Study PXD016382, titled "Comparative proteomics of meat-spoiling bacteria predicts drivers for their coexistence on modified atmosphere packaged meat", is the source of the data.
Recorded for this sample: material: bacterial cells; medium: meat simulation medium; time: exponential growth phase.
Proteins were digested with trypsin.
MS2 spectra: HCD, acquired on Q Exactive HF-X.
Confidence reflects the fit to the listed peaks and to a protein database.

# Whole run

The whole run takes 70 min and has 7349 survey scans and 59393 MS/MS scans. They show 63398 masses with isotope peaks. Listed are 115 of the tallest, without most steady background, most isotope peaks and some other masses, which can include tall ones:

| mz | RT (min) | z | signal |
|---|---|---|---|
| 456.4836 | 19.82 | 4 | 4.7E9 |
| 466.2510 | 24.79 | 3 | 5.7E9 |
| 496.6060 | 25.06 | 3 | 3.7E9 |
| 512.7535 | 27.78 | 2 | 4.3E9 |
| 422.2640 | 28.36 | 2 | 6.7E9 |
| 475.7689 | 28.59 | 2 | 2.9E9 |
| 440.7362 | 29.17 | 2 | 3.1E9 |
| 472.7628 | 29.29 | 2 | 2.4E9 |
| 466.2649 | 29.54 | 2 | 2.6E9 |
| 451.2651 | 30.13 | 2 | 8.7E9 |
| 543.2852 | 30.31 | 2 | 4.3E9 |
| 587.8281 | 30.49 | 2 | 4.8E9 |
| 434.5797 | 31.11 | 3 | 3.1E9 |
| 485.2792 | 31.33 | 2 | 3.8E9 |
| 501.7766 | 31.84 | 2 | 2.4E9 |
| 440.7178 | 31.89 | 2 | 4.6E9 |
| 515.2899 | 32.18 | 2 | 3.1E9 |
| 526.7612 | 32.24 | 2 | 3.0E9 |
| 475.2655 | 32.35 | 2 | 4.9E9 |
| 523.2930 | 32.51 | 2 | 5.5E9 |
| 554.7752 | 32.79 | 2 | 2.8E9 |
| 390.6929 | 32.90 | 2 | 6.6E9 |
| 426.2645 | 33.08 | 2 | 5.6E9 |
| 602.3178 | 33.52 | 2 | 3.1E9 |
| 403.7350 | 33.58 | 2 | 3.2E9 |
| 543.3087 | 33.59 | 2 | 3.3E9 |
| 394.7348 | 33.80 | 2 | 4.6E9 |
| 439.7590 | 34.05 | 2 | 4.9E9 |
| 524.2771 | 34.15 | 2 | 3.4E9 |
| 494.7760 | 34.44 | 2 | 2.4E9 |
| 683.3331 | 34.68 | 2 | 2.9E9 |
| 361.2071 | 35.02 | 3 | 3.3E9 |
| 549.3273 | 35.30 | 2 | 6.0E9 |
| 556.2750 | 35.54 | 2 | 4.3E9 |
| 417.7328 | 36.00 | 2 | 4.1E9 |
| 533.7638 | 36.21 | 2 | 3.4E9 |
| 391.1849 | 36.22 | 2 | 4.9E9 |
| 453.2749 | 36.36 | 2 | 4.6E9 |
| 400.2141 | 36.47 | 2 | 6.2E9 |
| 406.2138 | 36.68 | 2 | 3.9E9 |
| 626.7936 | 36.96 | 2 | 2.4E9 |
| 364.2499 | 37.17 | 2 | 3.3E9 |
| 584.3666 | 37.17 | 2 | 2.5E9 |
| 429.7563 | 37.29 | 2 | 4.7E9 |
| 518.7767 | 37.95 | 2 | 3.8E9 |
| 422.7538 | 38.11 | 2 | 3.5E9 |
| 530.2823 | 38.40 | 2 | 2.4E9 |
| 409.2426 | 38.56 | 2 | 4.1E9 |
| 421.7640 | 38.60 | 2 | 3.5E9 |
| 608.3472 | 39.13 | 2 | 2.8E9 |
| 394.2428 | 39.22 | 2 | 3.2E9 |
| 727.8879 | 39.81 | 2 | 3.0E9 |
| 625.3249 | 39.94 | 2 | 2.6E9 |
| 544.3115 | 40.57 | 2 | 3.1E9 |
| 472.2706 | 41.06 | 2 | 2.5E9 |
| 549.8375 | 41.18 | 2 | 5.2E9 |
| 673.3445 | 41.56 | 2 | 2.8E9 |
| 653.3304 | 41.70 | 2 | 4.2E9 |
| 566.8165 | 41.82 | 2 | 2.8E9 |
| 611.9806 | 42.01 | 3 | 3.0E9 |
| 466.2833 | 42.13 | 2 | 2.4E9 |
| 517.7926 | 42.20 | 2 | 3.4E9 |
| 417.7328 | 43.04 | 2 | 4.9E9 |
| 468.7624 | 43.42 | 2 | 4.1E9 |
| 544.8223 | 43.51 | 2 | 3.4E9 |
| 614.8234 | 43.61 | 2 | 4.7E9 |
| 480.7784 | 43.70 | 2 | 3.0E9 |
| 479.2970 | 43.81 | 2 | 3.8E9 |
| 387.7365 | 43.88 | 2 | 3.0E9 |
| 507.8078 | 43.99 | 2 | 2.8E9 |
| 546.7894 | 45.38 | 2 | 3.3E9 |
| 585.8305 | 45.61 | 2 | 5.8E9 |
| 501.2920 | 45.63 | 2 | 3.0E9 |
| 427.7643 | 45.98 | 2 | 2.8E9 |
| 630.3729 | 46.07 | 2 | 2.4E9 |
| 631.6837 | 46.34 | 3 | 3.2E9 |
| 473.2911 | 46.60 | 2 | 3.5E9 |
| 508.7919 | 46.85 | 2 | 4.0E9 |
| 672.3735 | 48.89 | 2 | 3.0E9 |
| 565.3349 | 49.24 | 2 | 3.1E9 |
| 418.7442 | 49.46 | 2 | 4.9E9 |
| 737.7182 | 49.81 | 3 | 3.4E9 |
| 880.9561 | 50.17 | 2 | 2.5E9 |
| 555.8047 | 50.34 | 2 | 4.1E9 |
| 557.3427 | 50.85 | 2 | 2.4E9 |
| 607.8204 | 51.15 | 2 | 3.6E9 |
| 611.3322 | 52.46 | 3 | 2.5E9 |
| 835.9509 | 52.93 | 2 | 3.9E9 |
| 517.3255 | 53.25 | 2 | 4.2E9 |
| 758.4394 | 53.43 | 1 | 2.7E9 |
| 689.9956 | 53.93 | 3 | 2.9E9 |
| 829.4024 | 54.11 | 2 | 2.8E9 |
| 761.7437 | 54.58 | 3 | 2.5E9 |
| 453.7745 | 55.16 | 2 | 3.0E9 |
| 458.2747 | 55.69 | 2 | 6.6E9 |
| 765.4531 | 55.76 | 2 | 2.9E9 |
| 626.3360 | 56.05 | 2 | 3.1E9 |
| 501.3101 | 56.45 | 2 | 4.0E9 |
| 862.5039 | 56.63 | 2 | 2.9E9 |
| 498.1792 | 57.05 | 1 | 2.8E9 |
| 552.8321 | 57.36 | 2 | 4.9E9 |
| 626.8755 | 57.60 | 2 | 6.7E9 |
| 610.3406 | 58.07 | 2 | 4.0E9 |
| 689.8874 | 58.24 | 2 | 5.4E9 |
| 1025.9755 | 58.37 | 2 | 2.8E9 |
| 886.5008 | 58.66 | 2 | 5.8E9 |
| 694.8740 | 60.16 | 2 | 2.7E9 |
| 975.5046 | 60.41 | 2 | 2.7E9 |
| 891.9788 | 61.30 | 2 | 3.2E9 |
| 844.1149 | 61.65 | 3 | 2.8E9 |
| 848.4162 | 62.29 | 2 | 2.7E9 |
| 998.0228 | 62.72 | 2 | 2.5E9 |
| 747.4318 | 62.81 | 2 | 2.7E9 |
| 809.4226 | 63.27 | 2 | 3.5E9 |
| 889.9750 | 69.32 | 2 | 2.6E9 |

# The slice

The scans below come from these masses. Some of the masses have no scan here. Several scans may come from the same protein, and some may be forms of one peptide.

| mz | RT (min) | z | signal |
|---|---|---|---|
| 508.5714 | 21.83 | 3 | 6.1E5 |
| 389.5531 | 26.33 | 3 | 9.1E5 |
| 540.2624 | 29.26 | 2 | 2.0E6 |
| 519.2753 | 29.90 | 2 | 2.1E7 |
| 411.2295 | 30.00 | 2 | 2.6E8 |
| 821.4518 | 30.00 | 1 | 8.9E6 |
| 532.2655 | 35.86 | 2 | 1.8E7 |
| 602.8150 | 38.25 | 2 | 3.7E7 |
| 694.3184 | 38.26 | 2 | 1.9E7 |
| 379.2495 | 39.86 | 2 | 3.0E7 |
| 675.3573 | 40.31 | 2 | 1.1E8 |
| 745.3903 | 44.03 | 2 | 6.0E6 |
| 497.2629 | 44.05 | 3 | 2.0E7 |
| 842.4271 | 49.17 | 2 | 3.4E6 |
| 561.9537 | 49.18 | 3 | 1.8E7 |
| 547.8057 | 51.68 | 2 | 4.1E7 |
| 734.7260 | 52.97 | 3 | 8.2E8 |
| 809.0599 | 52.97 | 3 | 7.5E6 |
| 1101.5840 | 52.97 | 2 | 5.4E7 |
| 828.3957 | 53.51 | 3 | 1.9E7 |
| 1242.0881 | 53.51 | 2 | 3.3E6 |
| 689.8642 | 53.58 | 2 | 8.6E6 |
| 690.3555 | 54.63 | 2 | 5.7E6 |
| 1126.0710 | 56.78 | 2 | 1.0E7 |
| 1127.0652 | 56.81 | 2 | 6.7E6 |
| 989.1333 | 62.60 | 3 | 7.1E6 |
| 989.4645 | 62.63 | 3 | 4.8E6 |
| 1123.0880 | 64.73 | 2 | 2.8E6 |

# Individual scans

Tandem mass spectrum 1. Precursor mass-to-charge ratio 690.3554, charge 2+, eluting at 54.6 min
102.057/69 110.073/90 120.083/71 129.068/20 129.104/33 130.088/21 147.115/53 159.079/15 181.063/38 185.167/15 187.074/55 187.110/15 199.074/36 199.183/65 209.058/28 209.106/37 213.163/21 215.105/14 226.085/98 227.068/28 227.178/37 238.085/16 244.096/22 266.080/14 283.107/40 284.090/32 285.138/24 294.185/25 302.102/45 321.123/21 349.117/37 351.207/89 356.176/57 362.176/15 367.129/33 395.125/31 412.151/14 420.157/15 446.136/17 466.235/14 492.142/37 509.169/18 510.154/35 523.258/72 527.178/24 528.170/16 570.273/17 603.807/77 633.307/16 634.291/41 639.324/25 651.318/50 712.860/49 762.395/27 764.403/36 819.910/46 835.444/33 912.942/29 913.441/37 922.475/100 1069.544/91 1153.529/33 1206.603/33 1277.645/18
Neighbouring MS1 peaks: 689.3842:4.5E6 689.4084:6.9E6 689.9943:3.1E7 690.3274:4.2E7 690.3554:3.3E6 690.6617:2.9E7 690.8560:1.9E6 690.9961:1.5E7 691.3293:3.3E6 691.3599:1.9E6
Best match: none found

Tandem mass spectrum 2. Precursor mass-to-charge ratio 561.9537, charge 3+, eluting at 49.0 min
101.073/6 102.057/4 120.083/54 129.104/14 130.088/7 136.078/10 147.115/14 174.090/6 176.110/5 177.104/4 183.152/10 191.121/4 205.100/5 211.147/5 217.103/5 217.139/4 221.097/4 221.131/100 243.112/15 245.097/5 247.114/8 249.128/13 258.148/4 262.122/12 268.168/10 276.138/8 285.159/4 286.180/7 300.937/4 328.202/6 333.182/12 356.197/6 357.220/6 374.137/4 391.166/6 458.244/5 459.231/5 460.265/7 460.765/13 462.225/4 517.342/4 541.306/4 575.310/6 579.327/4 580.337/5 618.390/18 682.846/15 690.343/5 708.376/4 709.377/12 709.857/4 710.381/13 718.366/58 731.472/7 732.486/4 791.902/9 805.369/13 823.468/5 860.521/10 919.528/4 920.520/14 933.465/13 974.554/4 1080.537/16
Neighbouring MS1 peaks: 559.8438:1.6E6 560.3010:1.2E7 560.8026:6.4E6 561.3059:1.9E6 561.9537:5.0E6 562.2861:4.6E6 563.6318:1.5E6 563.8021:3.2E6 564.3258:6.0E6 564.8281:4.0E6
Best match: TFAGNLFKDDLEGEK 0.99
Source protein: Nicotinamide-nucleotide adenylyltransferase (C122C_1921, A0A9Q3XV31)
Ion assignments: 102.057 E immonium, 120.083 F immonium, 129.104 y_1-18, 130.088 y_1-17, 147.115 y_1, 221.131 a_2, 243.112 int. AGN, 249.128 b_2, 258.148 y_2-18, 276.138 int. FAG, 285.159 int. GNL, 333.182 y_3, 356.197 int. AGNL, 462.225 y_4, 575.310 y_5, 682.846 y_12^2+, 690.343 y_6, 709.857 y_13-17^2+, 718.366 y_13^2+, 791.902 y_14^2+, 805.369 y_7, 933.465 y_8, 1080.537 y_9

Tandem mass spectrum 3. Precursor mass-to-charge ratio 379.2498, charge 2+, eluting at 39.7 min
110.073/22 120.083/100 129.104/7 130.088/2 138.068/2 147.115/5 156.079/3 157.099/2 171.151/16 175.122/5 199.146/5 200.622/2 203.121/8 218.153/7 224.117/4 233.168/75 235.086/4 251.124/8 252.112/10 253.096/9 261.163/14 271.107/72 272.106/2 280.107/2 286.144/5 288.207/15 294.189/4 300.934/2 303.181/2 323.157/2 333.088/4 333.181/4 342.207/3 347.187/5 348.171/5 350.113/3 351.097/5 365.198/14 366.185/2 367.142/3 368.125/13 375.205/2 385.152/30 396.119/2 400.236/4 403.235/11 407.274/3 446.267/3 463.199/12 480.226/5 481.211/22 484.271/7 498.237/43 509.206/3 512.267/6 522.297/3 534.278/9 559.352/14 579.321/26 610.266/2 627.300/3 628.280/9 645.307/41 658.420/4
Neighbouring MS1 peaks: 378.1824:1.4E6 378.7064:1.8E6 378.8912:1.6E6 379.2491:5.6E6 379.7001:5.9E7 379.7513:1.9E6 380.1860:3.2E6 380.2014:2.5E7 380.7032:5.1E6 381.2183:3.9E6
Best match: VVLLDAK 0.90
Source protein: Nicotinamide-nucleotide adenylyltransferase (C122C_1921, A0A9Q3XV31)
Ion assignments: 129.104 y_1-18, 130.088 y_1-17, 147.115 y_1, 171.151 a_2, 199.146 b_2, 218.153 y_2, 333.181 y_3, 446.267 y_4, 559.352 y_5, 658.420 y_6

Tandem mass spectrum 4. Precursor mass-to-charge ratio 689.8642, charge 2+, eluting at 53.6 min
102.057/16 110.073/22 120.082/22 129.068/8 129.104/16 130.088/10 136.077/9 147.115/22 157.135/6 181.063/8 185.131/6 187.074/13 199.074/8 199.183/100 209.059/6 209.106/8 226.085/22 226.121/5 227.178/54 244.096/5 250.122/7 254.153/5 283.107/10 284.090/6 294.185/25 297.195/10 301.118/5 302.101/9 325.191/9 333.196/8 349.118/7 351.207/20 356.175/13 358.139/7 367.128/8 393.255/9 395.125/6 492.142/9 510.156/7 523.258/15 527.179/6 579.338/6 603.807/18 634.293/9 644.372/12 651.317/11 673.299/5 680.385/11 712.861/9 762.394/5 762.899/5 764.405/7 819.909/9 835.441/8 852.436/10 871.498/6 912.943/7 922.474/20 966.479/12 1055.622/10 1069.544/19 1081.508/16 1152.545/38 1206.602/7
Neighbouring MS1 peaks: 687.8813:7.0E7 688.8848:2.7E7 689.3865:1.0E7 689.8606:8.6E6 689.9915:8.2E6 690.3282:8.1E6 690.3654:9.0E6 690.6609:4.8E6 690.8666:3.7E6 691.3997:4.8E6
Best match: LLADNGDTWVFK 0.99
Source protein: Glucose-6-phosphate 1-dehydrogenase (zwf, A0A9Q3SY31)
Ion assignments: 120.082 F immonium, 129.104 y_1-18, 130.088 y_1-17, 147.115 y_1, 157.135 int. LA-28, 185.131 int. LA, 187.074 int. AD, 199.183 a_2, 227.178 b_2, 294.185 y_2, 358.139 int. ADNG, 393.255 y_3, 579.338 y_4, 680.385 y_5, 852.436 y_7, 966.479 y_8, 1081.508 y_9, 1152.545 y_10
Likely interfering peptide: ENGEDVFAHFSAIQGDGFK/3 at m/z 689.99, with 244.096 b_2, 301.118 b_3, 351.207 y_3, 523.258 y_5, 651.317 y_6, 764.405 y_7, 835.441 y_8, 922.474 y_9, 1069.544 y_10, 1206.602 y_11

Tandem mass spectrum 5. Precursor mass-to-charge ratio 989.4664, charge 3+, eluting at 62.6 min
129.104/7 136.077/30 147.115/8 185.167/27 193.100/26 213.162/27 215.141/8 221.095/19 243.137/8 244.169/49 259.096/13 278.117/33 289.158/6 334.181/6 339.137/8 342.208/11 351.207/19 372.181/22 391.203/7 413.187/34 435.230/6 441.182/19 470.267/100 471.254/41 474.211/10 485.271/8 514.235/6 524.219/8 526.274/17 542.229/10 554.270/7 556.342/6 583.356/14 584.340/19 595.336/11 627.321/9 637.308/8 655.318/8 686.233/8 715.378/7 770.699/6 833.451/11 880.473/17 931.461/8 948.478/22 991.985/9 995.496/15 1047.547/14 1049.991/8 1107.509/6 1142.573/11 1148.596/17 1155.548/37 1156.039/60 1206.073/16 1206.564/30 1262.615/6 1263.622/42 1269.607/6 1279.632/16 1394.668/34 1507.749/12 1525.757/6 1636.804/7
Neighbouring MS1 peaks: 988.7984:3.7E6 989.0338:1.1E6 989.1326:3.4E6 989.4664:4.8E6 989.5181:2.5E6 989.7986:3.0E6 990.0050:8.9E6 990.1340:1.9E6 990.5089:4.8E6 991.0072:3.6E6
Best match: GYGYITPDDGGEDVFVHFNGIDM(ox)VGFK with an M+1 precursor 0.85
Source protein: a variant or close relative of Cold shock protein (C122C_0348, A0A9Q3SXG9)
Ion assignments: 129.104 y_1-18, 136.077 Y immonium, 147.115 y_1, 193.100 a_2, 221.095 b_2, 278.117 b_3, 334.181 y_3-17, 351.207 y_3, 413.187 a_4, 435.230 int. GYIT, 441.182 b_4, 526.274 a_5, 554.270 b_5, 627.321 a_6, 637.308 b_6-18, 655.318 b_6, 1049.991 y_19^2+, 1107.509 y_20^2+, 1156.039 y_21^2+, 1206.564 y_22^2+, 1262.615 y_11-18, 1263.622 y_11-18 M+1

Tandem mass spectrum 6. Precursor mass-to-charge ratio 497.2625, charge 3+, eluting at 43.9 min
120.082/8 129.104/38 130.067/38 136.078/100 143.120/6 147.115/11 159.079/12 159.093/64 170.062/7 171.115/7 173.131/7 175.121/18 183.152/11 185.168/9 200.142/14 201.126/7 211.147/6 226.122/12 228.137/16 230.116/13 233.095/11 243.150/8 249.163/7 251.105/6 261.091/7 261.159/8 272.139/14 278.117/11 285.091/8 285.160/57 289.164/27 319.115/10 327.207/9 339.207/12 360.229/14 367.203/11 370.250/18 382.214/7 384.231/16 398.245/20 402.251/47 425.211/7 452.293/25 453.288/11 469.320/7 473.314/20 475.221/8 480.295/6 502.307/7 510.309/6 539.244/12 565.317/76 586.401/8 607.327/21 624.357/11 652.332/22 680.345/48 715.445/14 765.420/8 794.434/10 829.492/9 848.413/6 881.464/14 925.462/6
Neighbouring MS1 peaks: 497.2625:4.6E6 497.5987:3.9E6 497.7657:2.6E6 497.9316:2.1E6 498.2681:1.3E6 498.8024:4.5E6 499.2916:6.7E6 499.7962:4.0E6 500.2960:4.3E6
Best match: KNPIGNWDYINR 0.99
Source protein: Nicotinamide-nucleotide adenylyltransferase (C122C_1921, A0A9Q3XV31)
Ion assignments: 136.078 Y immonium, 143.120 int. IG-28, 159.093 W immonium, 171.115 int. IG, 175.121 y_1, 183.152 int. PI-28, 200.142 int. IN-28, 211.147 int. PI, 226.122 b_2-17, 228.137 int. IN, 243.150 b_2, 272.139 y_2-17, 285.160 int. IGN, 289.164 y_2, 382.214 int. NPIG, 402.251 y_3, 453.288 b_4, 510.309 b_5, 565.317 y_4, 607.327 b_6-17, 624.357 b_6, 680.345 y_5, 848.413 y_6-18, 925.462 b_8

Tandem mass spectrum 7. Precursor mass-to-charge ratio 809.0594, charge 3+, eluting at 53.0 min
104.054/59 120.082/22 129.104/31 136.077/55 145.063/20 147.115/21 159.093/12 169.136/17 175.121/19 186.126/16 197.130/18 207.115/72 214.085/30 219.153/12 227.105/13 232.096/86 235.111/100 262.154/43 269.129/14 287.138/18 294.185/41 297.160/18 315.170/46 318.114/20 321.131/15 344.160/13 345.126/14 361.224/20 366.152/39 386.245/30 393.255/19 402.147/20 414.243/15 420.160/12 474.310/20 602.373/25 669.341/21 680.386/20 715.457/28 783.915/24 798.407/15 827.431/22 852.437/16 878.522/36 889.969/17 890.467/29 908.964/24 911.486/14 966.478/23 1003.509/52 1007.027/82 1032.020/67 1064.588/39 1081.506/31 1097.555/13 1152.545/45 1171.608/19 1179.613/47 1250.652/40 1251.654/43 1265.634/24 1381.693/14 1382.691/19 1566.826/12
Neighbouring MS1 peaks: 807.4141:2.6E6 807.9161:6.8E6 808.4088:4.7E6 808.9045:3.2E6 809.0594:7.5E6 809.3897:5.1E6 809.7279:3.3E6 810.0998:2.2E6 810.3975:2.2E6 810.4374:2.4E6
Against scan 4, the neutral mass is about 1046.44 Da heavier. Recurring here: scan 4's y_1, y_2, y_3, y_5, y_7, y_8, y_9 and y_10.
Best match: SGSMGPEASDKLLADNGDTWVFK 0.99
Source protein: Glucose-6-phosphate 1-dehydrogenase (zwf, A0A9Q3SY31)
Ion assignments: 104.054 M immonium, 120.082 F immonium, 129.104 y_1-18, 145.063 b_2, 147.115 y_1, 159.093 W immonium, 197.130 y_3^2+, 214.085 b_3-18, 232.096 b_3, 294.185 y_2, 345.126 b_4-18, 393.255 y_3, 402.147 b_5-18, 420.160 b_5, 680.386 y_5, 852.437 y_7, 890.467 y_16^2+, 966.478 y_8, 1003.509 y_18^2+, 1032.020 y_19^2+, 1081.506 y_9, 1152.545 y_10, 1265.634 y_11
Likely interfering peptide: AYMADGEYLQLVSR/2 at m/z 808.40, with 175.121 y_1, 235.111 b_2, 262.154 y_2, 361.224 y_3, 366.152 b_3, 474.310 y_4, 602.373 y_5, 715.457 y_6, 878.522 y_7, 1064.588 y_9, 1179.613 y_10, 1250.652 y_11, 1381.693 y_12

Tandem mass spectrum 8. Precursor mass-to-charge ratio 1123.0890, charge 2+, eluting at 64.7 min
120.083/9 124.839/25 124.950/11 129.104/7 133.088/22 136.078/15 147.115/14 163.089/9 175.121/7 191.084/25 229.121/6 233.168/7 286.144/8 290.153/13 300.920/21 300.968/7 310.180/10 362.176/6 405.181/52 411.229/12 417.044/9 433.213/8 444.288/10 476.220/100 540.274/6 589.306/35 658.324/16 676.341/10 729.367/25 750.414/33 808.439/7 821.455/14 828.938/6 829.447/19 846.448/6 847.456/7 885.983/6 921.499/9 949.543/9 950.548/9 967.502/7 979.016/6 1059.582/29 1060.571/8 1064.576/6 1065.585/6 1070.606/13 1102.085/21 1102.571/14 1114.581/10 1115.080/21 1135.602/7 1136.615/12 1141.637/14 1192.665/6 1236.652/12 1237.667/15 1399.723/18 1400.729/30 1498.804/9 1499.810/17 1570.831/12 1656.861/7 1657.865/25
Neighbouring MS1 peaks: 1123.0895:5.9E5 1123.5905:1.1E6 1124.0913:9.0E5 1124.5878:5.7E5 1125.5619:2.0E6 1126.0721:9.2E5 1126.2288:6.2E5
Best match: (carb)-FVDAISAVYTADKAPLETYK 0.90
Source protein: Glucose-6-phosphate 1-dehydrogenase (zwf, A0A9Q3SY31)
Ion assignments: 120.083 F immonium, 129.104 y_1-18, 136.078 Y immonium, 147.115 y_1, 163.089 a_1, 191.084 b_1, 286.144 int. VDA, 290.153 b_2, 310.180 y_2, 405.181 b_3, 411.229 y_3, 476.220 b_4, 540.274 y_4, 589.306 b_5, 658.324 b_6-18, 676.341 b_6, 729.367 b_7-18, 750.414 y_6, 821.455 y_7, 828.938 y_15^2+, 846.448 b_8, 949.543 y_8, 950.548 y_8 M+1, 1064.576 y_9, 1065.585 y_9 M+1, 1114.581 p-17^2+, 1115.080 p-17^2+ M+1, 1135.602 y_10, 1236.652 y_11, 1399.723 y_12, 1400.729 y_12 M+1, 1498.804 y_13, 1656.861 y_15

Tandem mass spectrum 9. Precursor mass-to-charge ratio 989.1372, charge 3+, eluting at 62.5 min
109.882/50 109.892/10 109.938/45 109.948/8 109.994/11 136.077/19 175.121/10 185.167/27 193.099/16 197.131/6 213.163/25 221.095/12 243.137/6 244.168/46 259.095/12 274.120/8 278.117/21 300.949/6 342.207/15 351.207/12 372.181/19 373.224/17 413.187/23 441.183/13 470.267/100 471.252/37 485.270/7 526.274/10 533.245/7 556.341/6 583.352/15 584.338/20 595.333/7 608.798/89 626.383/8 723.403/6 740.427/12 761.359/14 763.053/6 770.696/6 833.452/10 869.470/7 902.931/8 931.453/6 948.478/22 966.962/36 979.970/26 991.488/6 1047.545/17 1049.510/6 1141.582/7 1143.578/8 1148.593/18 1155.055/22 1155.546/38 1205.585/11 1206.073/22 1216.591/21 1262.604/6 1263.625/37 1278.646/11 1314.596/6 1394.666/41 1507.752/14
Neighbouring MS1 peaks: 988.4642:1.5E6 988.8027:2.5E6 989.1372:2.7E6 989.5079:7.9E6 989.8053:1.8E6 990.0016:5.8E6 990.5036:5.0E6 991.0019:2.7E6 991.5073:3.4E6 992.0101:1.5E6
Best match: GYGYITPDDGGEDVFVHFNGIDMIGFK with an M+2 precursor 0.90
Source protein: Cold shock protein (C122C_0348, A0A9Q3SXG9)
Ion assignments: 136.077 Y immonium, 193.099 a_2, 221.095 b_2, 278.117 b_3, 351.207 y_3, 413.187 a_4, 441.183 b_4, 595.333 y_5, 991.488 y_18^2+, 1141.582 y_10, 1155.055 y_21^2+, 1278.646 y_11, 1507.752 y_13-17

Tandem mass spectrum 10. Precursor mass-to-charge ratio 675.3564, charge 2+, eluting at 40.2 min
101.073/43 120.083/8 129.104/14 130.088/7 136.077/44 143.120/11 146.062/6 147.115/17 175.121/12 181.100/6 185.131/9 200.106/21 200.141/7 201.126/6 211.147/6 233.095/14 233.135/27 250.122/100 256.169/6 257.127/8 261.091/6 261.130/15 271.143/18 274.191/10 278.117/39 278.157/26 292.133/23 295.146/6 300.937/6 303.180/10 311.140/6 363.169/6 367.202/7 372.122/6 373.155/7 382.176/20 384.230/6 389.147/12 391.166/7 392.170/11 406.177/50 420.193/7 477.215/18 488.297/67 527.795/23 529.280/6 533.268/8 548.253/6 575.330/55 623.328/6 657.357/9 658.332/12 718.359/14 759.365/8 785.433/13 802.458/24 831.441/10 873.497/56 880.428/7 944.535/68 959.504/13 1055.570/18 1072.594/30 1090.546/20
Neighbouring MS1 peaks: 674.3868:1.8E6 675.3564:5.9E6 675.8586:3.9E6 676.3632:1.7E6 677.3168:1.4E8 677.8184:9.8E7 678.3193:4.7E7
Best match: NYQAAQVSPIMK 0.99
Source protein: Cold shock protein (C122C_0348, A0A9Q3SXG9)
Ion assignments: 101.073 Q immonium, 129.104 y_1-18, 130.088 y_1-17, 136.077 Y immonium, 147.115 y_1, 200.106 int. QA, 211.147 int. PI, 250.122 a_2, 261.091 b_2-17, 261.130 y_2-17, 271.143 int. QAA, 278.117 b_2, 278.157 y_2, 292.133 int. YQ, 363.169 int. YQA, 389.147 b_3-17, 406.177 b_3, 477.215 b_4, 488.297 y_4, 527.795 y_10-18^2+, 548.253 b_5, 575.330 y_5, 785.433 y_7-17, 802.458 y_7, 873.497 y_8, 944.535 y_9, 1055.570 y_10-17, 1072.594 y_10

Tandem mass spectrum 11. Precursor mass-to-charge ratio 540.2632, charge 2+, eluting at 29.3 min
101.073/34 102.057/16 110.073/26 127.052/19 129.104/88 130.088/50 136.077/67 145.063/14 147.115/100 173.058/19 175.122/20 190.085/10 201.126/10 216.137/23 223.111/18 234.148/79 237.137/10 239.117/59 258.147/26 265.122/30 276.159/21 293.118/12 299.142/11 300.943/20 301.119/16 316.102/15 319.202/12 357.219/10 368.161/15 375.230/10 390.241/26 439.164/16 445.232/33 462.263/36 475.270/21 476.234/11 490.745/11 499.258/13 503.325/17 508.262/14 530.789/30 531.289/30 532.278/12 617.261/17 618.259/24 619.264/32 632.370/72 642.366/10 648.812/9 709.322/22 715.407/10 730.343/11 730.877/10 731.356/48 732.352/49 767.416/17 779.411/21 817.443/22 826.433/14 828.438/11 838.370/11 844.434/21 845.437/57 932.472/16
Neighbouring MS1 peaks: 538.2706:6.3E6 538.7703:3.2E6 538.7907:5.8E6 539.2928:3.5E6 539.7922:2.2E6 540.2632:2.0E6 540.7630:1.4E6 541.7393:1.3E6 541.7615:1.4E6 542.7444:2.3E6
Best match: GDQM(ox)GLSVEK 0.99
Source protein: Nicotinamide-nucleotide adenylyltransferase (C122C_1921, A0A9Q3XV31)
Ion assignments: 101.073 Q immonium, 102.057 E immonium, 129.104 y_1-18, 130.088 y_1-17, 145.063 a_2, 147.115 y_1, 173.058 b_2, 258.147 y_2-18, 276.159 y_2, 301.119 b_3, 357.219 y_3-18, 375.230 y_3, 445.232 y_4-17, 462.263 y_4, 508.262 p-64^2+, 618.259 b_6, 632.370 y_6, 715.407 y_7-64, 779.411 y_7

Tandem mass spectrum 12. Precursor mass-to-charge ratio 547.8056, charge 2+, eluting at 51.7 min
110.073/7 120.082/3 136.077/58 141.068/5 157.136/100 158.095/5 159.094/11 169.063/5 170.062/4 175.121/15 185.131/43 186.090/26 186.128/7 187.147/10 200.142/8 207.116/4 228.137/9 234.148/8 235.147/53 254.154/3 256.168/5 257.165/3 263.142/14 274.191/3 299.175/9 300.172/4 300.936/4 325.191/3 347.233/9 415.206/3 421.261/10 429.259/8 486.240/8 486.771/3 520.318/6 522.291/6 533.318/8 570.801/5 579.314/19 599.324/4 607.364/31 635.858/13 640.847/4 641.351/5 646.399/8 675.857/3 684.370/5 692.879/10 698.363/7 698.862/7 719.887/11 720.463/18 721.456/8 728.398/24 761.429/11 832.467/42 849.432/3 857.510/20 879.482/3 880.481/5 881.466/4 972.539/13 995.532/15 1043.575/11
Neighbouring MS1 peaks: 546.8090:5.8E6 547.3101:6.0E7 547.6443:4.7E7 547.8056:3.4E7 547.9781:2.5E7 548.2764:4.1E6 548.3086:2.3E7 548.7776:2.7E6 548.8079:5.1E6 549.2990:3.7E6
Best match: VYADLWLSK 0.99
Source protein: Nicotinamide-nucleotide adenylyltransferase (C122C_1921, A0A9Q3XV31)
Ion assignments: 136.077 Y immonium, 159.094 W immonium, 234.148 y_2, 235.147 a_2, 263.142 b_2, 347.233 y_3, 415.206 int. DLW, 486.240 int. ADLW, 533.318 y_4, 646.399 y_5, 761.429 y_6, 832.467 y_7, 995.532 y_8
Likely interfering peptide: ALANLNADHLSVFVR/3 at m/z 547.31, with 175.121 y_1, 185.131 b_2, 256.168 b_3, 274.191 y_2, 421.261 y_3, 607.364 y_5, 857.510 y_7, 972.539 y_8, 1043.575 y_9

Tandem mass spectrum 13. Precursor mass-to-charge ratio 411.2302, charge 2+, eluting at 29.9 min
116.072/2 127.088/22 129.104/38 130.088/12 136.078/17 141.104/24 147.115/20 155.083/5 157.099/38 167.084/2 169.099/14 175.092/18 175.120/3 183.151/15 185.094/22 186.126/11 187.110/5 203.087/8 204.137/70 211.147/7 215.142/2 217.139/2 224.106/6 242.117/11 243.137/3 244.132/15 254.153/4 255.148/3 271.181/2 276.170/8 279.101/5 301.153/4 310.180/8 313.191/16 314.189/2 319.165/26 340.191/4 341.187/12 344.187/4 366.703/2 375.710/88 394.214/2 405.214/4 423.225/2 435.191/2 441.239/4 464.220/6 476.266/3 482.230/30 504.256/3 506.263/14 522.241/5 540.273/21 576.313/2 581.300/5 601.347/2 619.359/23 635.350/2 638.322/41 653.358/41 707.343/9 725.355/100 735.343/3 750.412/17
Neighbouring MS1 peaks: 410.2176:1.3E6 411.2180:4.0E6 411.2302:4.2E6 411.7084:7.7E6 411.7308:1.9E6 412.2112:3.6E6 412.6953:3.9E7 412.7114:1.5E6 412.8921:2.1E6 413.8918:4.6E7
Relative to scan 8, this peptide measures about 1423.72 Da lighter. Shared peaks include that scan's y_1, y_2, y_4 and y_6.
Best match: APLETYK 0.99
Source protein: Glucose-6-phosphate 1-dehydrogenase (zwf, A0A9Q3SY31)
Ion assignments: 129.104 y_1-18, 130.088 y_1-17, 136.078 Y immonium, 141.104 a_2, 147.115 y_1, 169.099 b_2, 310.180 y_2, 340.191 int. PLE, 344.187 int. LET, 366.703 y_6-18^2+, 375.710 y_6^2+, 441.239 int. PLET, 540.273 y_4, 635.350 y_5-18, 653.358 y_5, 750.412 y_6

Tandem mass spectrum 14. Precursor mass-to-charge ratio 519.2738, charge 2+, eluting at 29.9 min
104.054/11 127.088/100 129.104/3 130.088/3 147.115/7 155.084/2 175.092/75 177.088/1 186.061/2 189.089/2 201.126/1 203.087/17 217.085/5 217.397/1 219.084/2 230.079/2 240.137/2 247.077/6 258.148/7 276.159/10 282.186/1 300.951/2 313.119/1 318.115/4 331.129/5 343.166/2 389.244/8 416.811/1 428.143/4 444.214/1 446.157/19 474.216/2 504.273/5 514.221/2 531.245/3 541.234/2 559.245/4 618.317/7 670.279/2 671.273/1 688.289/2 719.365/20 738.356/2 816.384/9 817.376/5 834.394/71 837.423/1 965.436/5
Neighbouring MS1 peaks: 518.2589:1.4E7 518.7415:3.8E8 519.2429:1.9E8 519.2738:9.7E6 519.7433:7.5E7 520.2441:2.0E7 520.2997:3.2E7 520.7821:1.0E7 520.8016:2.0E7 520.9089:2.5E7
Best match: VTVMGSASTGK 0.90
Source protein: Nicotinamide-nucleotide adenylyltransferase (C122C_1921, A0A9Q3XV31)
Ion assignments: 104.054 M immonium, 129.104 y_1-18, 130.088 y_1-17, 147.115 y_1, 201.126 b_2, 282.186 b_3-18, 738.356 y_8, 837.423 y_9
Likely interfering peptide: AMDTNDIEK/2 at m/z 518.74, with 203.087 b_2, 276.159 y_2, 318.115 b_3, 389.244 y_3, 504.273 y_4, 618.317 y_5, 719.365 y_6, 834.394 y_7, 965.436 y_8

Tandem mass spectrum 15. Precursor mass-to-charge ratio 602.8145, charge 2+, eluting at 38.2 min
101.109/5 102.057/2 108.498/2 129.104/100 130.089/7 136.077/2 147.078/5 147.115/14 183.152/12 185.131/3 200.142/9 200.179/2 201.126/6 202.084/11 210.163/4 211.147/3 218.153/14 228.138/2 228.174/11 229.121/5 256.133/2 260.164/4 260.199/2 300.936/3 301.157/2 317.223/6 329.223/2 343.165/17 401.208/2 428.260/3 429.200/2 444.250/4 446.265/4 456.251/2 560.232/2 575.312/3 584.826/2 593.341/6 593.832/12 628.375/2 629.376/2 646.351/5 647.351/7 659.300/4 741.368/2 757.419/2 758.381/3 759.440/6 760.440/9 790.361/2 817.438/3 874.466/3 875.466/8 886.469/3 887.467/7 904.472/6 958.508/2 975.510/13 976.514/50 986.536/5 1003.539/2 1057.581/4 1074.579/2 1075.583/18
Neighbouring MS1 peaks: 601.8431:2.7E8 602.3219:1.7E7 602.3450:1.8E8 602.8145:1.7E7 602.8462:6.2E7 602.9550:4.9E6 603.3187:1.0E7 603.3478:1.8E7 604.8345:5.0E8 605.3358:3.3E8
Best match: SNVSDDELVVK 0.90
Source protein: Nicotinamide-nucleotide adenylyltransferase (C122C_1921, A0A9Q3XV31)
Ion assignments: 101.109 K immonium, 102.057 E immonium, 129.104 y_1-18, 130.089 y_1-17, 147.115 y_1, 202.084 b_2, 301.157 b_3, 817.438 y_7, 886.469 y_8-18, 904.472 y_8, 1003.539 y_9
Likely interfering peptide: KVTDLAEEVAK/2 at m/z 601.84, with 218.153 y_2, 228.174 b_2, 317.223 y_3, 329.223 b_3, 444.250 b_4, 446.265 y_4, 575.312 y_5, 628.375 b_6, 646.351 y_6, 757.419 b_7, 874.466 y_8, 975.510 y_9, 1074.579 y_10

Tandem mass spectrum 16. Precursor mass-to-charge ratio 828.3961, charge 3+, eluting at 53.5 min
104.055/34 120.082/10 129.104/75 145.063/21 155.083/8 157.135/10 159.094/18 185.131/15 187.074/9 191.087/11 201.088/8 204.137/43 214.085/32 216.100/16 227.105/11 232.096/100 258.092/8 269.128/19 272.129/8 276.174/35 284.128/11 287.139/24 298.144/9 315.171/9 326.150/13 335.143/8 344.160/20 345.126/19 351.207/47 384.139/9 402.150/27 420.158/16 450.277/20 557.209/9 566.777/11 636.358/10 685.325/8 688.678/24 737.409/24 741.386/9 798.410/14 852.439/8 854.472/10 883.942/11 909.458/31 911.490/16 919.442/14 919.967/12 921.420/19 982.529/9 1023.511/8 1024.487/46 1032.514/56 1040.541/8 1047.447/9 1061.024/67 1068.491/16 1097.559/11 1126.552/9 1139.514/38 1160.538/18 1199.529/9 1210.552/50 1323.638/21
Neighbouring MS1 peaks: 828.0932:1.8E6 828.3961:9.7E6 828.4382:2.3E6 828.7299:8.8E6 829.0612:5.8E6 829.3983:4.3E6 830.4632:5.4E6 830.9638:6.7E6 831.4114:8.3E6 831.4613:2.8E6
Compared with scan 7, the neutral mass is about 58.01 Da heavier. The peaks in common include scan 7's b_2, b_3 and b_5. Moved by the same mass, divided by the ion's charge: scan 7's y_8 to 1024.487 (y_9 here), y_9 to 1139.514 (y_10 here), y_10 to 1210.552 (y_11 here), y_11 to 1323.638 (y_12 here), y_18^2+ to 1032.514 (y_19^2+ here).
Best match: SGSMGPEASDKLLADN(deam)GDTWVFKG 0.99
Source protein: Glucose-6-phosphate 1-dehydrogenase (zwf, A0A9Q3SY31)
Ion assignments: 104.055 M immonium, 120.082 F immonium, 145.063 b_2, 155.083 int. GP, 157.135 int. LA-28, 159.094 W immonium, 185.131 int. LA, 187.074 int. AD, 201.088 int. EA, 204.137 y_2, 214.085 b_3-18, 227.105 int. PE, 232.096 b_3, 276.174 int. FK, 284.128 int. GPE, 298.144 int. PEA, 345.126 b_4-18, 351.207 y_3, 402.150 b_5-18, 420.158 b_5, 450.277 y_4, 636.358 y_5, 737.409 y_6, 852.439 y_7, 883.942 y_16^2+, 909.458 y_8, 1023.511 y_19-18^2+, 1024.487 y_9, 1032.514 y_19^2+, 1047.447 b_11, 1061.024 y_20^2+, 1126.552 y_21^2+, 1139.514 y_10, 1160.538 b_12, 1210.552 y_11, 1323.638 y_12

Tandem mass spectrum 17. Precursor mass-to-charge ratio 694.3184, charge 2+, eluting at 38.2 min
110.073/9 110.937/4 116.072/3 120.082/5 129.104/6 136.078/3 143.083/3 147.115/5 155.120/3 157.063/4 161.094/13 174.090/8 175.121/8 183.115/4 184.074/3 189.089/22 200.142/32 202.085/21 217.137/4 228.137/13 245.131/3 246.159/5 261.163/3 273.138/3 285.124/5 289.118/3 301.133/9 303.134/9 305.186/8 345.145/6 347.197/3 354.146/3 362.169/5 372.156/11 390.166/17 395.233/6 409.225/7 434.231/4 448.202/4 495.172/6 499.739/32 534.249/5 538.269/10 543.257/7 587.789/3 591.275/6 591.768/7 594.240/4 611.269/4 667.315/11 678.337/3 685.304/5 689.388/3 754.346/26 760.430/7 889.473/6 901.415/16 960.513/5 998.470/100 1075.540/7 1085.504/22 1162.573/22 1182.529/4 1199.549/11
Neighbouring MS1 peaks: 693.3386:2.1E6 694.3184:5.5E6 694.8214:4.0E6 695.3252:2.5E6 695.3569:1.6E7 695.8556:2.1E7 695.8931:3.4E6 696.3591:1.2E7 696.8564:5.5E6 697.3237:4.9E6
Best match: TSNSPFSEEYAR 0.99
Source protein: Nicotinamide-nucleotide adenylyltransferase (C122C_1921, A0A9Q3XV31)
Ion assignments: 120.082 F immonium, 136.078 Y immonium, 161.094 a_2, 174.090 int. SN-28, 175.121 y_1, 184.074 int. SN-18, 189.089 b_2, 202.085 int. SN, 217.137 int. PF-28, 245.131 int. PF, 246.159 y_2, 285.124 b_3-18, 289.118 int. SNS, 303.134 b_3, 362.169 a_4, 372.156 b_4-18, 390.166 b_4, 409.225 y_3, 499.739 y_8^2+, 534.249 y_9-18^2+, 538.269 y_4, 543.257 y_9^2+, 591.275 y_10-18^2+, 591.768 y_10-17^2+, 667.315 y_5, 754.346 y_6, 901.415 y_7, 998.470 y_8, 1085.504 y_9, 1182.529 y_10-17, 1199.549 y_10

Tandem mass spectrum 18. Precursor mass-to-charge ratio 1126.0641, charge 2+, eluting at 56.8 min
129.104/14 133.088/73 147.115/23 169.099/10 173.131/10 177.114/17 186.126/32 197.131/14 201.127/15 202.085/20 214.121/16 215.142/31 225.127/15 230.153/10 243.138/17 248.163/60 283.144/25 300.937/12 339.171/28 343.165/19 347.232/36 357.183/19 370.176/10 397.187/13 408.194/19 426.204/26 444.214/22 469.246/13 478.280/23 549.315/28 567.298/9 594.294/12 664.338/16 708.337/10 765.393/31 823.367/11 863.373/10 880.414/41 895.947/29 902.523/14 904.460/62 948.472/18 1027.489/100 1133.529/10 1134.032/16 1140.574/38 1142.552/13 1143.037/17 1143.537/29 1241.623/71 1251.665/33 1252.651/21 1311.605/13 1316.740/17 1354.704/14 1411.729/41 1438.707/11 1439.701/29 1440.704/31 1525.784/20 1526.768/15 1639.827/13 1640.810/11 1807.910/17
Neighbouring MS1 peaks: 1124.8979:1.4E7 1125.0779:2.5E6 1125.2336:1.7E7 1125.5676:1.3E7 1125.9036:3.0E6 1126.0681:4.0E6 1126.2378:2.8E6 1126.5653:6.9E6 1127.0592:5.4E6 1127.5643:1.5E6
Best match: EINSPANNGLTIFDTDAMVTK 0.99
Source protein: Nicotinamide-nucleotide adenylyltransferase (C122C_1921, A0A9Q3XV31)
Ion assignments: 129.104 y_1-18, 147.115 y_1, 169.099 int. PA, 173.131 int. VT-28, 201.127 int. VT, 202.085 int. NS, 215.142 a_2, 225.127 b_2-18, 230.153 y_2-18, 243.138 b_2, 248.163 y_2, 283.144 int. PAN, 339.171 b_3-18, 347.232 y_3, 357.183 b_3, 370.176 int. NSPA, 397.187 int. PANN, 426.204 b_4-18, 444.214 b_4, 478.280 y_4, 549.315 y_5, 567.298 int. PANNGL, 594.294 b_6-18, 664.338 y_6, 708.337 b_7-18, 765.393 y_7, 823.367 b_8-17, 880.414 y_8, 895.947 y_17-17^2+, 904.460 y_17^2+, 1027.489 y_9, 1140.574 y_10, 1241.623 y_11, 1354.704 y_12, 1411.729 y_13, 1525.784 y_14, 1639.827 y_15, 1807.910 y_17

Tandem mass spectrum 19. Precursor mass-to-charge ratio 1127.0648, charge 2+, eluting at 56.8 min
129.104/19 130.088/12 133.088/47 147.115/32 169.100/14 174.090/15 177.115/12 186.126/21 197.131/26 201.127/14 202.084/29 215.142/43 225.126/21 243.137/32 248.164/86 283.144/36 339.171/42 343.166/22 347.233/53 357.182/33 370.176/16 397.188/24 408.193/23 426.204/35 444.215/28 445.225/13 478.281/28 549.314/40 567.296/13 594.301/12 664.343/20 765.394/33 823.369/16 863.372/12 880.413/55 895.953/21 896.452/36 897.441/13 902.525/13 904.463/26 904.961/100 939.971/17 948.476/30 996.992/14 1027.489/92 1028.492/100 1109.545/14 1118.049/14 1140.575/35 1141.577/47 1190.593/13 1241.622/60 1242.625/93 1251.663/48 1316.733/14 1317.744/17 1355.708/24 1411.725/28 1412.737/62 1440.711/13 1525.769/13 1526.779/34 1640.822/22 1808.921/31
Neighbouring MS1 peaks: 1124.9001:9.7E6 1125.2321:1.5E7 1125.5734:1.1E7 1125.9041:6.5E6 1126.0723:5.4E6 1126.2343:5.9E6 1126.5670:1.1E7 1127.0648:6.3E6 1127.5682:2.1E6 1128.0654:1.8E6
Best match: EINSPANN(deam)GLTIFDTDAMVTK with an M+1 precursor 0.65; EINSPAN(deam)NGLTIFDTDAMVTK with an M+1 precursor 0.15; EINSPANNGLTIFDTDAMVTK with an M+2 precursor 0.10
Source protein: Nicotinamide-nucleotide adenylyltransferase (C122C_1921, A0A9Q3XV31)
Ion assignments under the best match: 129.104 y_1-18, 130.088 y_1-17, 147.115 y_1, 169.100 int. PA, 174.090 int. NS-28, 201.127 int. VT, 202.084 int. NS, 215.142 a_2, 225.126 b_2-18, 243.137 b_2, 248.164 y_2, 283.144 int. PAN, 339.171 b_3-18, 347.233 y_3, 357.182 b_3, 370.176 int. NSPA, 426.204 b_4-18, 444.215 b_4, 549.314 y_5, 594.301 b_6-18, 664.343 y_6, 765.394 y_7, 823.369 b_8-18, 880.413 y_8, 895.953 y_17-18^2+, 896.452 y_17-18^2+ M+1, 904.961 y_17^2+, 948.476 y_18^2+, 1027.489 y_9, 1028.492 y_9 M+1, 1118.049 p-17^2+, 1140.575 y_10, 1141.577 y_10 M+1, 1241.622 y_11, 1242.625 y_11 M+1, 1411.725 y_13, 1412.737 y_13 M+1

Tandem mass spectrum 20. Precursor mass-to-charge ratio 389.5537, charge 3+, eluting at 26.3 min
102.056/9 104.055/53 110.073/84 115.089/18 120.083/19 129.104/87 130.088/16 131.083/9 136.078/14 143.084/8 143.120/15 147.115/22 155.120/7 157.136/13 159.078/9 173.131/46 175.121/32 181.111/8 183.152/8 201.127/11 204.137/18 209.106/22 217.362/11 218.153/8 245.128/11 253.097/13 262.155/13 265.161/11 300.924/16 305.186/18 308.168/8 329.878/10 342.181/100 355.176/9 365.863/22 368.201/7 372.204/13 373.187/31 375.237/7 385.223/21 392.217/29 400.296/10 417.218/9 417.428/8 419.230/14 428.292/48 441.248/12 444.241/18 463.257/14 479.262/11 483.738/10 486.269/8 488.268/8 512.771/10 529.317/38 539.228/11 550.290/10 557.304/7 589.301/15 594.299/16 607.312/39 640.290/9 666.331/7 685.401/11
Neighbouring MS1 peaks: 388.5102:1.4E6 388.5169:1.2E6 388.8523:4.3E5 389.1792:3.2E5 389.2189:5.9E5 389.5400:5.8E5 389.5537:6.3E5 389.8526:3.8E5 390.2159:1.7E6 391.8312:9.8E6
Best match: KVTVMGSASTGK with an M+1 precursor 0.99
Source protein: Nicotinamide-nucleotide adenylyltransferase (C122C_1921, A0A9Q3XV31)
Ion assignments: 104.055 M immonium, 129.104 y_1-18, 130.088 y_1-17, 147.115 y_1, 204.137 y_2, 305.186 y_3, 392.217 y_4, 400.296 a_4, 428.292 b_4, 463.257 y_5, 550.290 y_6, 589.301 y_7-18, 607.312 y_7

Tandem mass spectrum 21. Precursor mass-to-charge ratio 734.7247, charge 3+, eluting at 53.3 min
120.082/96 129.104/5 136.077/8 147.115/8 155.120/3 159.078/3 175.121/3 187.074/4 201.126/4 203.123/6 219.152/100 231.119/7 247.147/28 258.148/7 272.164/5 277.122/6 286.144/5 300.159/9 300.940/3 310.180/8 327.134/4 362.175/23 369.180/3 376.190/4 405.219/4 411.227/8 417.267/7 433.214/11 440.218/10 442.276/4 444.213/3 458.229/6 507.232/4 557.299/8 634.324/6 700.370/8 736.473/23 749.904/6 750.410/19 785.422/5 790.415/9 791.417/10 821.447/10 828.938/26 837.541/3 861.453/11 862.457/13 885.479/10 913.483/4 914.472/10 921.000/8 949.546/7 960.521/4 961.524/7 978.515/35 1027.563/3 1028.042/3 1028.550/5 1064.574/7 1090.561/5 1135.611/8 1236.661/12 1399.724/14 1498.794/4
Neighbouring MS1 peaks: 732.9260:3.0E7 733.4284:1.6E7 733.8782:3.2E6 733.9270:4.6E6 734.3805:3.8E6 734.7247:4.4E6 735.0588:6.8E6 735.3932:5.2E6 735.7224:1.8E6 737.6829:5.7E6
Relative to scan 8, the neutral mass is about 43.01 Da lighter. The peaks in common include that scan's y_7, y_8, y_9, y_10, y_11, y_12, y_13 and y_15^2+. Shifted by that mass: scan 8's b_2 to 247.147, b_3 to 362.175, b_4 to 433.214.
Best match: FVDAISAVYTADKAPLETYK 0.99
Source protein: Glucose-6-phosphate 1-dehydrogenase (zwf, A0A9Q3SY31)
Ion assignments: 120.082 F immonium, 129.104 y_1-18, 136.077 Y immonium, 147.115 y_1, 159.078 int. SA, 187.074 int. DA, 201.126 int. IS, 219.152 a_2, 247.147 b_2, 258.148 int. SAV, 272.164 int. AIS, 286.144 int. VDA, 300.159 int. DAI, 310.180 y_2, 362.175 b_3, 405.219 a_4, 411.227 y_3, 433.214 b_4, 700.370 y_12^2+, 749.904 y_13^2+, 750.410 y_6, 785.422 y_14^2+, 821.447 y_7, 828.938 y_15^2+, 885.479 y_16^2+, 921.000 y_17^2+, 949.546 y_8, 978.515 y_18^2+, 1028.042 y_19^2+, 1028.550 y_19^2+ M+1, 1064.574 y_9, 1135.611 y_10, 1236.661 y_11, 1399.724 y_12, 1498.794 y_13
Likely interfering peptide: VMFEVAGVSEATAR/2 at m/z 733.88, with 175.121 y_1, 231.119 b_2, 507.232 b_4, 634.324 y_6, 790.415 y_8, 861.453 y_9, 960.521 y_10

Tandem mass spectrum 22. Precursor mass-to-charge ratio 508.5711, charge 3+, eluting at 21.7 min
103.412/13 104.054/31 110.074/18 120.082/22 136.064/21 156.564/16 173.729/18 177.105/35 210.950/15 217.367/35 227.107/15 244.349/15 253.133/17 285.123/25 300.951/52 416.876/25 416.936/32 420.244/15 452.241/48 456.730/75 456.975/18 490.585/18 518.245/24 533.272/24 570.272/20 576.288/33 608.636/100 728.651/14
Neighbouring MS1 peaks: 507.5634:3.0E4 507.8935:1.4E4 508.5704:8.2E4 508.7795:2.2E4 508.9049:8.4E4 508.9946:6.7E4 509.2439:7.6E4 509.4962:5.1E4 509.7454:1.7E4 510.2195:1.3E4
Best match: no reliable match

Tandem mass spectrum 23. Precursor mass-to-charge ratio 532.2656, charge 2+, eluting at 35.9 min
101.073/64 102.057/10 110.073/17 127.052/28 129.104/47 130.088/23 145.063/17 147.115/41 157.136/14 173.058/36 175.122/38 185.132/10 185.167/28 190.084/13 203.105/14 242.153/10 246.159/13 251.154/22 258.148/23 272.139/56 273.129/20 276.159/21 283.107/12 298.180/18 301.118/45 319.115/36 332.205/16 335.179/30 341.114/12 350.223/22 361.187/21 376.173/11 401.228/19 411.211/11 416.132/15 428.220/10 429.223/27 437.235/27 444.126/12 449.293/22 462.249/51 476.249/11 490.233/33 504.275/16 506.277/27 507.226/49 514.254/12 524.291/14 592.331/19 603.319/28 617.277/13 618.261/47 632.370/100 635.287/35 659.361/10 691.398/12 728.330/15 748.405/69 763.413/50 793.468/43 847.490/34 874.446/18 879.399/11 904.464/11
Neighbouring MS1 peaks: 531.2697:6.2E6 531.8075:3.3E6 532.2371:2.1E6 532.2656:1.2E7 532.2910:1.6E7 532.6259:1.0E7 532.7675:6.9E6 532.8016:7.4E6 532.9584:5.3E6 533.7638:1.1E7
Against scan 11, the neutral mass is about 16.00 Da lighter. Shared peaks include scan 11's b_2, b_3, y_1, y_2 and y_6. Moved by the same mass: scan 11's y_7 to 763.413.
Best match: GDQMGLSVEK 0.99
Source protein: Nicotinamide-nucleotide adenylyltransferase (C122C_1921, A0A9Q3XV31)
Ion assignments: 101.073 Q immonium, 102.057 E immonium, 129.104 y_1-18, 130.088 y_1-17, 145.063 a_2, 147.115 y_1, 173.058 b_2, 258.148 y_2-18, 276.159 y_2, 283.107 b_3-18, 301.118 b_3, 437.235 y_8-18^2+, 632.370 y_6, 763.413 y_7, 874.446 y_8-17

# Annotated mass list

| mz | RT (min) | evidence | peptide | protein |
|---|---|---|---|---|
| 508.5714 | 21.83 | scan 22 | unlabelled | - |
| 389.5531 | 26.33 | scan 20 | KVTVMGSASTGK with an M+1 precursor | Nicotinamide-nucleotide adenylyltransferase (A0A9Q3XV31) |
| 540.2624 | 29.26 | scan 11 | GDQM(ox)GLSVEK | Nicotinamide-nucleotide adenylyltransferase (A0A9Q3XV31) |
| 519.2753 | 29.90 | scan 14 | VTVMGSASTGK | Nicotinamide-nucleotide adenylyltransferase (A0A9Q3XV31) |
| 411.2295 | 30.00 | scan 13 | APLETYK | zwf |
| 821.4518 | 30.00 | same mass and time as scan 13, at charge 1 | APLETYK | zwf |
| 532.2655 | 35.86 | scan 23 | GDQMGLSVEK | Nicotinamide-nucleotide adenylyltransferase (A0A9Q3XV31) |
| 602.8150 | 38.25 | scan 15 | SNVSDDELVVK | Nicotinamide-nucleotide adenylyltransferase (A0A9Q3XV31) |
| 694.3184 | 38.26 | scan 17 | TSNSPFSEEYAR | Nicotinamide-nucleotide adenylyltransferase (A0A9Q3XV31) |
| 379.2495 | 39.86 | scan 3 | VVLLDAK | Nicotinamide-nucleotide adenylyltransferase (A0A9Q3XV31) |
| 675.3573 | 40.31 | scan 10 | NYQAAQVSPIMK | Cold shock protein (A0A9Q3SXG9) |
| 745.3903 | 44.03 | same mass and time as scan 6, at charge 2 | KNPIGNWDYINR | Nicotinamide-nucleotide adenylyltransferase (A0A9Q3XV31) |
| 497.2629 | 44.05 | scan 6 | KNPIGNWDYINR | Nicotinamide-nucleotide adenylyltransferase (A0A9Q3XV31) |
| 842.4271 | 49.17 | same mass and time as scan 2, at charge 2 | TFAGNLFKDDLEGEK | Nicotinamide-nucleotide adenylyltransferase (A0A9Q3XV31) |
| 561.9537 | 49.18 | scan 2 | TFAGNLFKDDLEGEK | Nicotinamide-nucleotide adenylyltransferase (A0A9Q3XV31) |
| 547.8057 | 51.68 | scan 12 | VYADLWLSK | Nicotinamide-nucleotide adenylyltransferase (A0A9Q3XV31) |
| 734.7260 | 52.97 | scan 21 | FVDAISAVYTADKAPLETYK | zwf |
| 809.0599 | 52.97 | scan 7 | SGSMGPEASDKLLADNGDTWVFK | zwf |
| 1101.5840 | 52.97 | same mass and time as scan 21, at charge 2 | FVDAISAVYTADKAPLETYK | zwf |
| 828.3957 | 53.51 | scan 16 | SGSMGPEASDKLLADN(deam)GDTWVFKG | zwf |
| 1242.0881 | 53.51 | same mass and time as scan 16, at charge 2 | SGSMGPEASDKLLADN(deam)GDTWVFKG | zwf |
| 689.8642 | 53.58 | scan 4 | LLADNGDTWVFK | zwf |
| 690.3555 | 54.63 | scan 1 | unlabelled | - |
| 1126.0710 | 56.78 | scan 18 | EINSPANNGLTIFDTDAMVTK | Nicotinamide-nucleotide adenylyltransferase (A0A9Q3XV31) |
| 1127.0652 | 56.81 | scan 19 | EINSPANN(deam)GLTIFDTDAMVTK with an M+1 precursor (uncertain) | Nicotinamide-nucleotide adenylyltransferase (A0A9Q3XV31) |
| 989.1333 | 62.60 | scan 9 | GYGYITPDDGGEDVFVHFNGIDMIGFK with an M+2 precursor | Cold shock protein (A0A9Q3SXG9) |
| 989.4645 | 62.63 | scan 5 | GYGYITPDDGGEDVFVHFNGIDM(ox)VGFK with an M+1 precursor | a variant or close relative of Cold shock protein (A0A9Q3SXG9) |
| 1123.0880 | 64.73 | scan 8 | (carb)-FVDAISAVYTADKAPLETYK | zwf |

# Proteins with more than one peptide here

- Scans 2, 3, 6, 11, 12, 14, 15, 17, 18, 19, 20 and 23: 10 peptides of Nicotinamide-nucleotide adenylyltransferase (C122C_1921, A0A9Q3XV31). These scans cover residues 3-17, 58-67, 163-174, 183-194, 204-215, 221-231, 247-276 and 343-349 of its 380 residues.
- Scans 4, 7, 8, 13, 16 and 21: 5 peptides of Glucose-6-phosphate 1-dehydrogenase (zwf, A0A9Q3SY31). These scans cover residues 443-486 of its 486 residues.
- Scans 5, 9 and 10: 3 peptides of Cold shock protein (C122C_0348, A0A9Q3SXG9) or of its close relatives.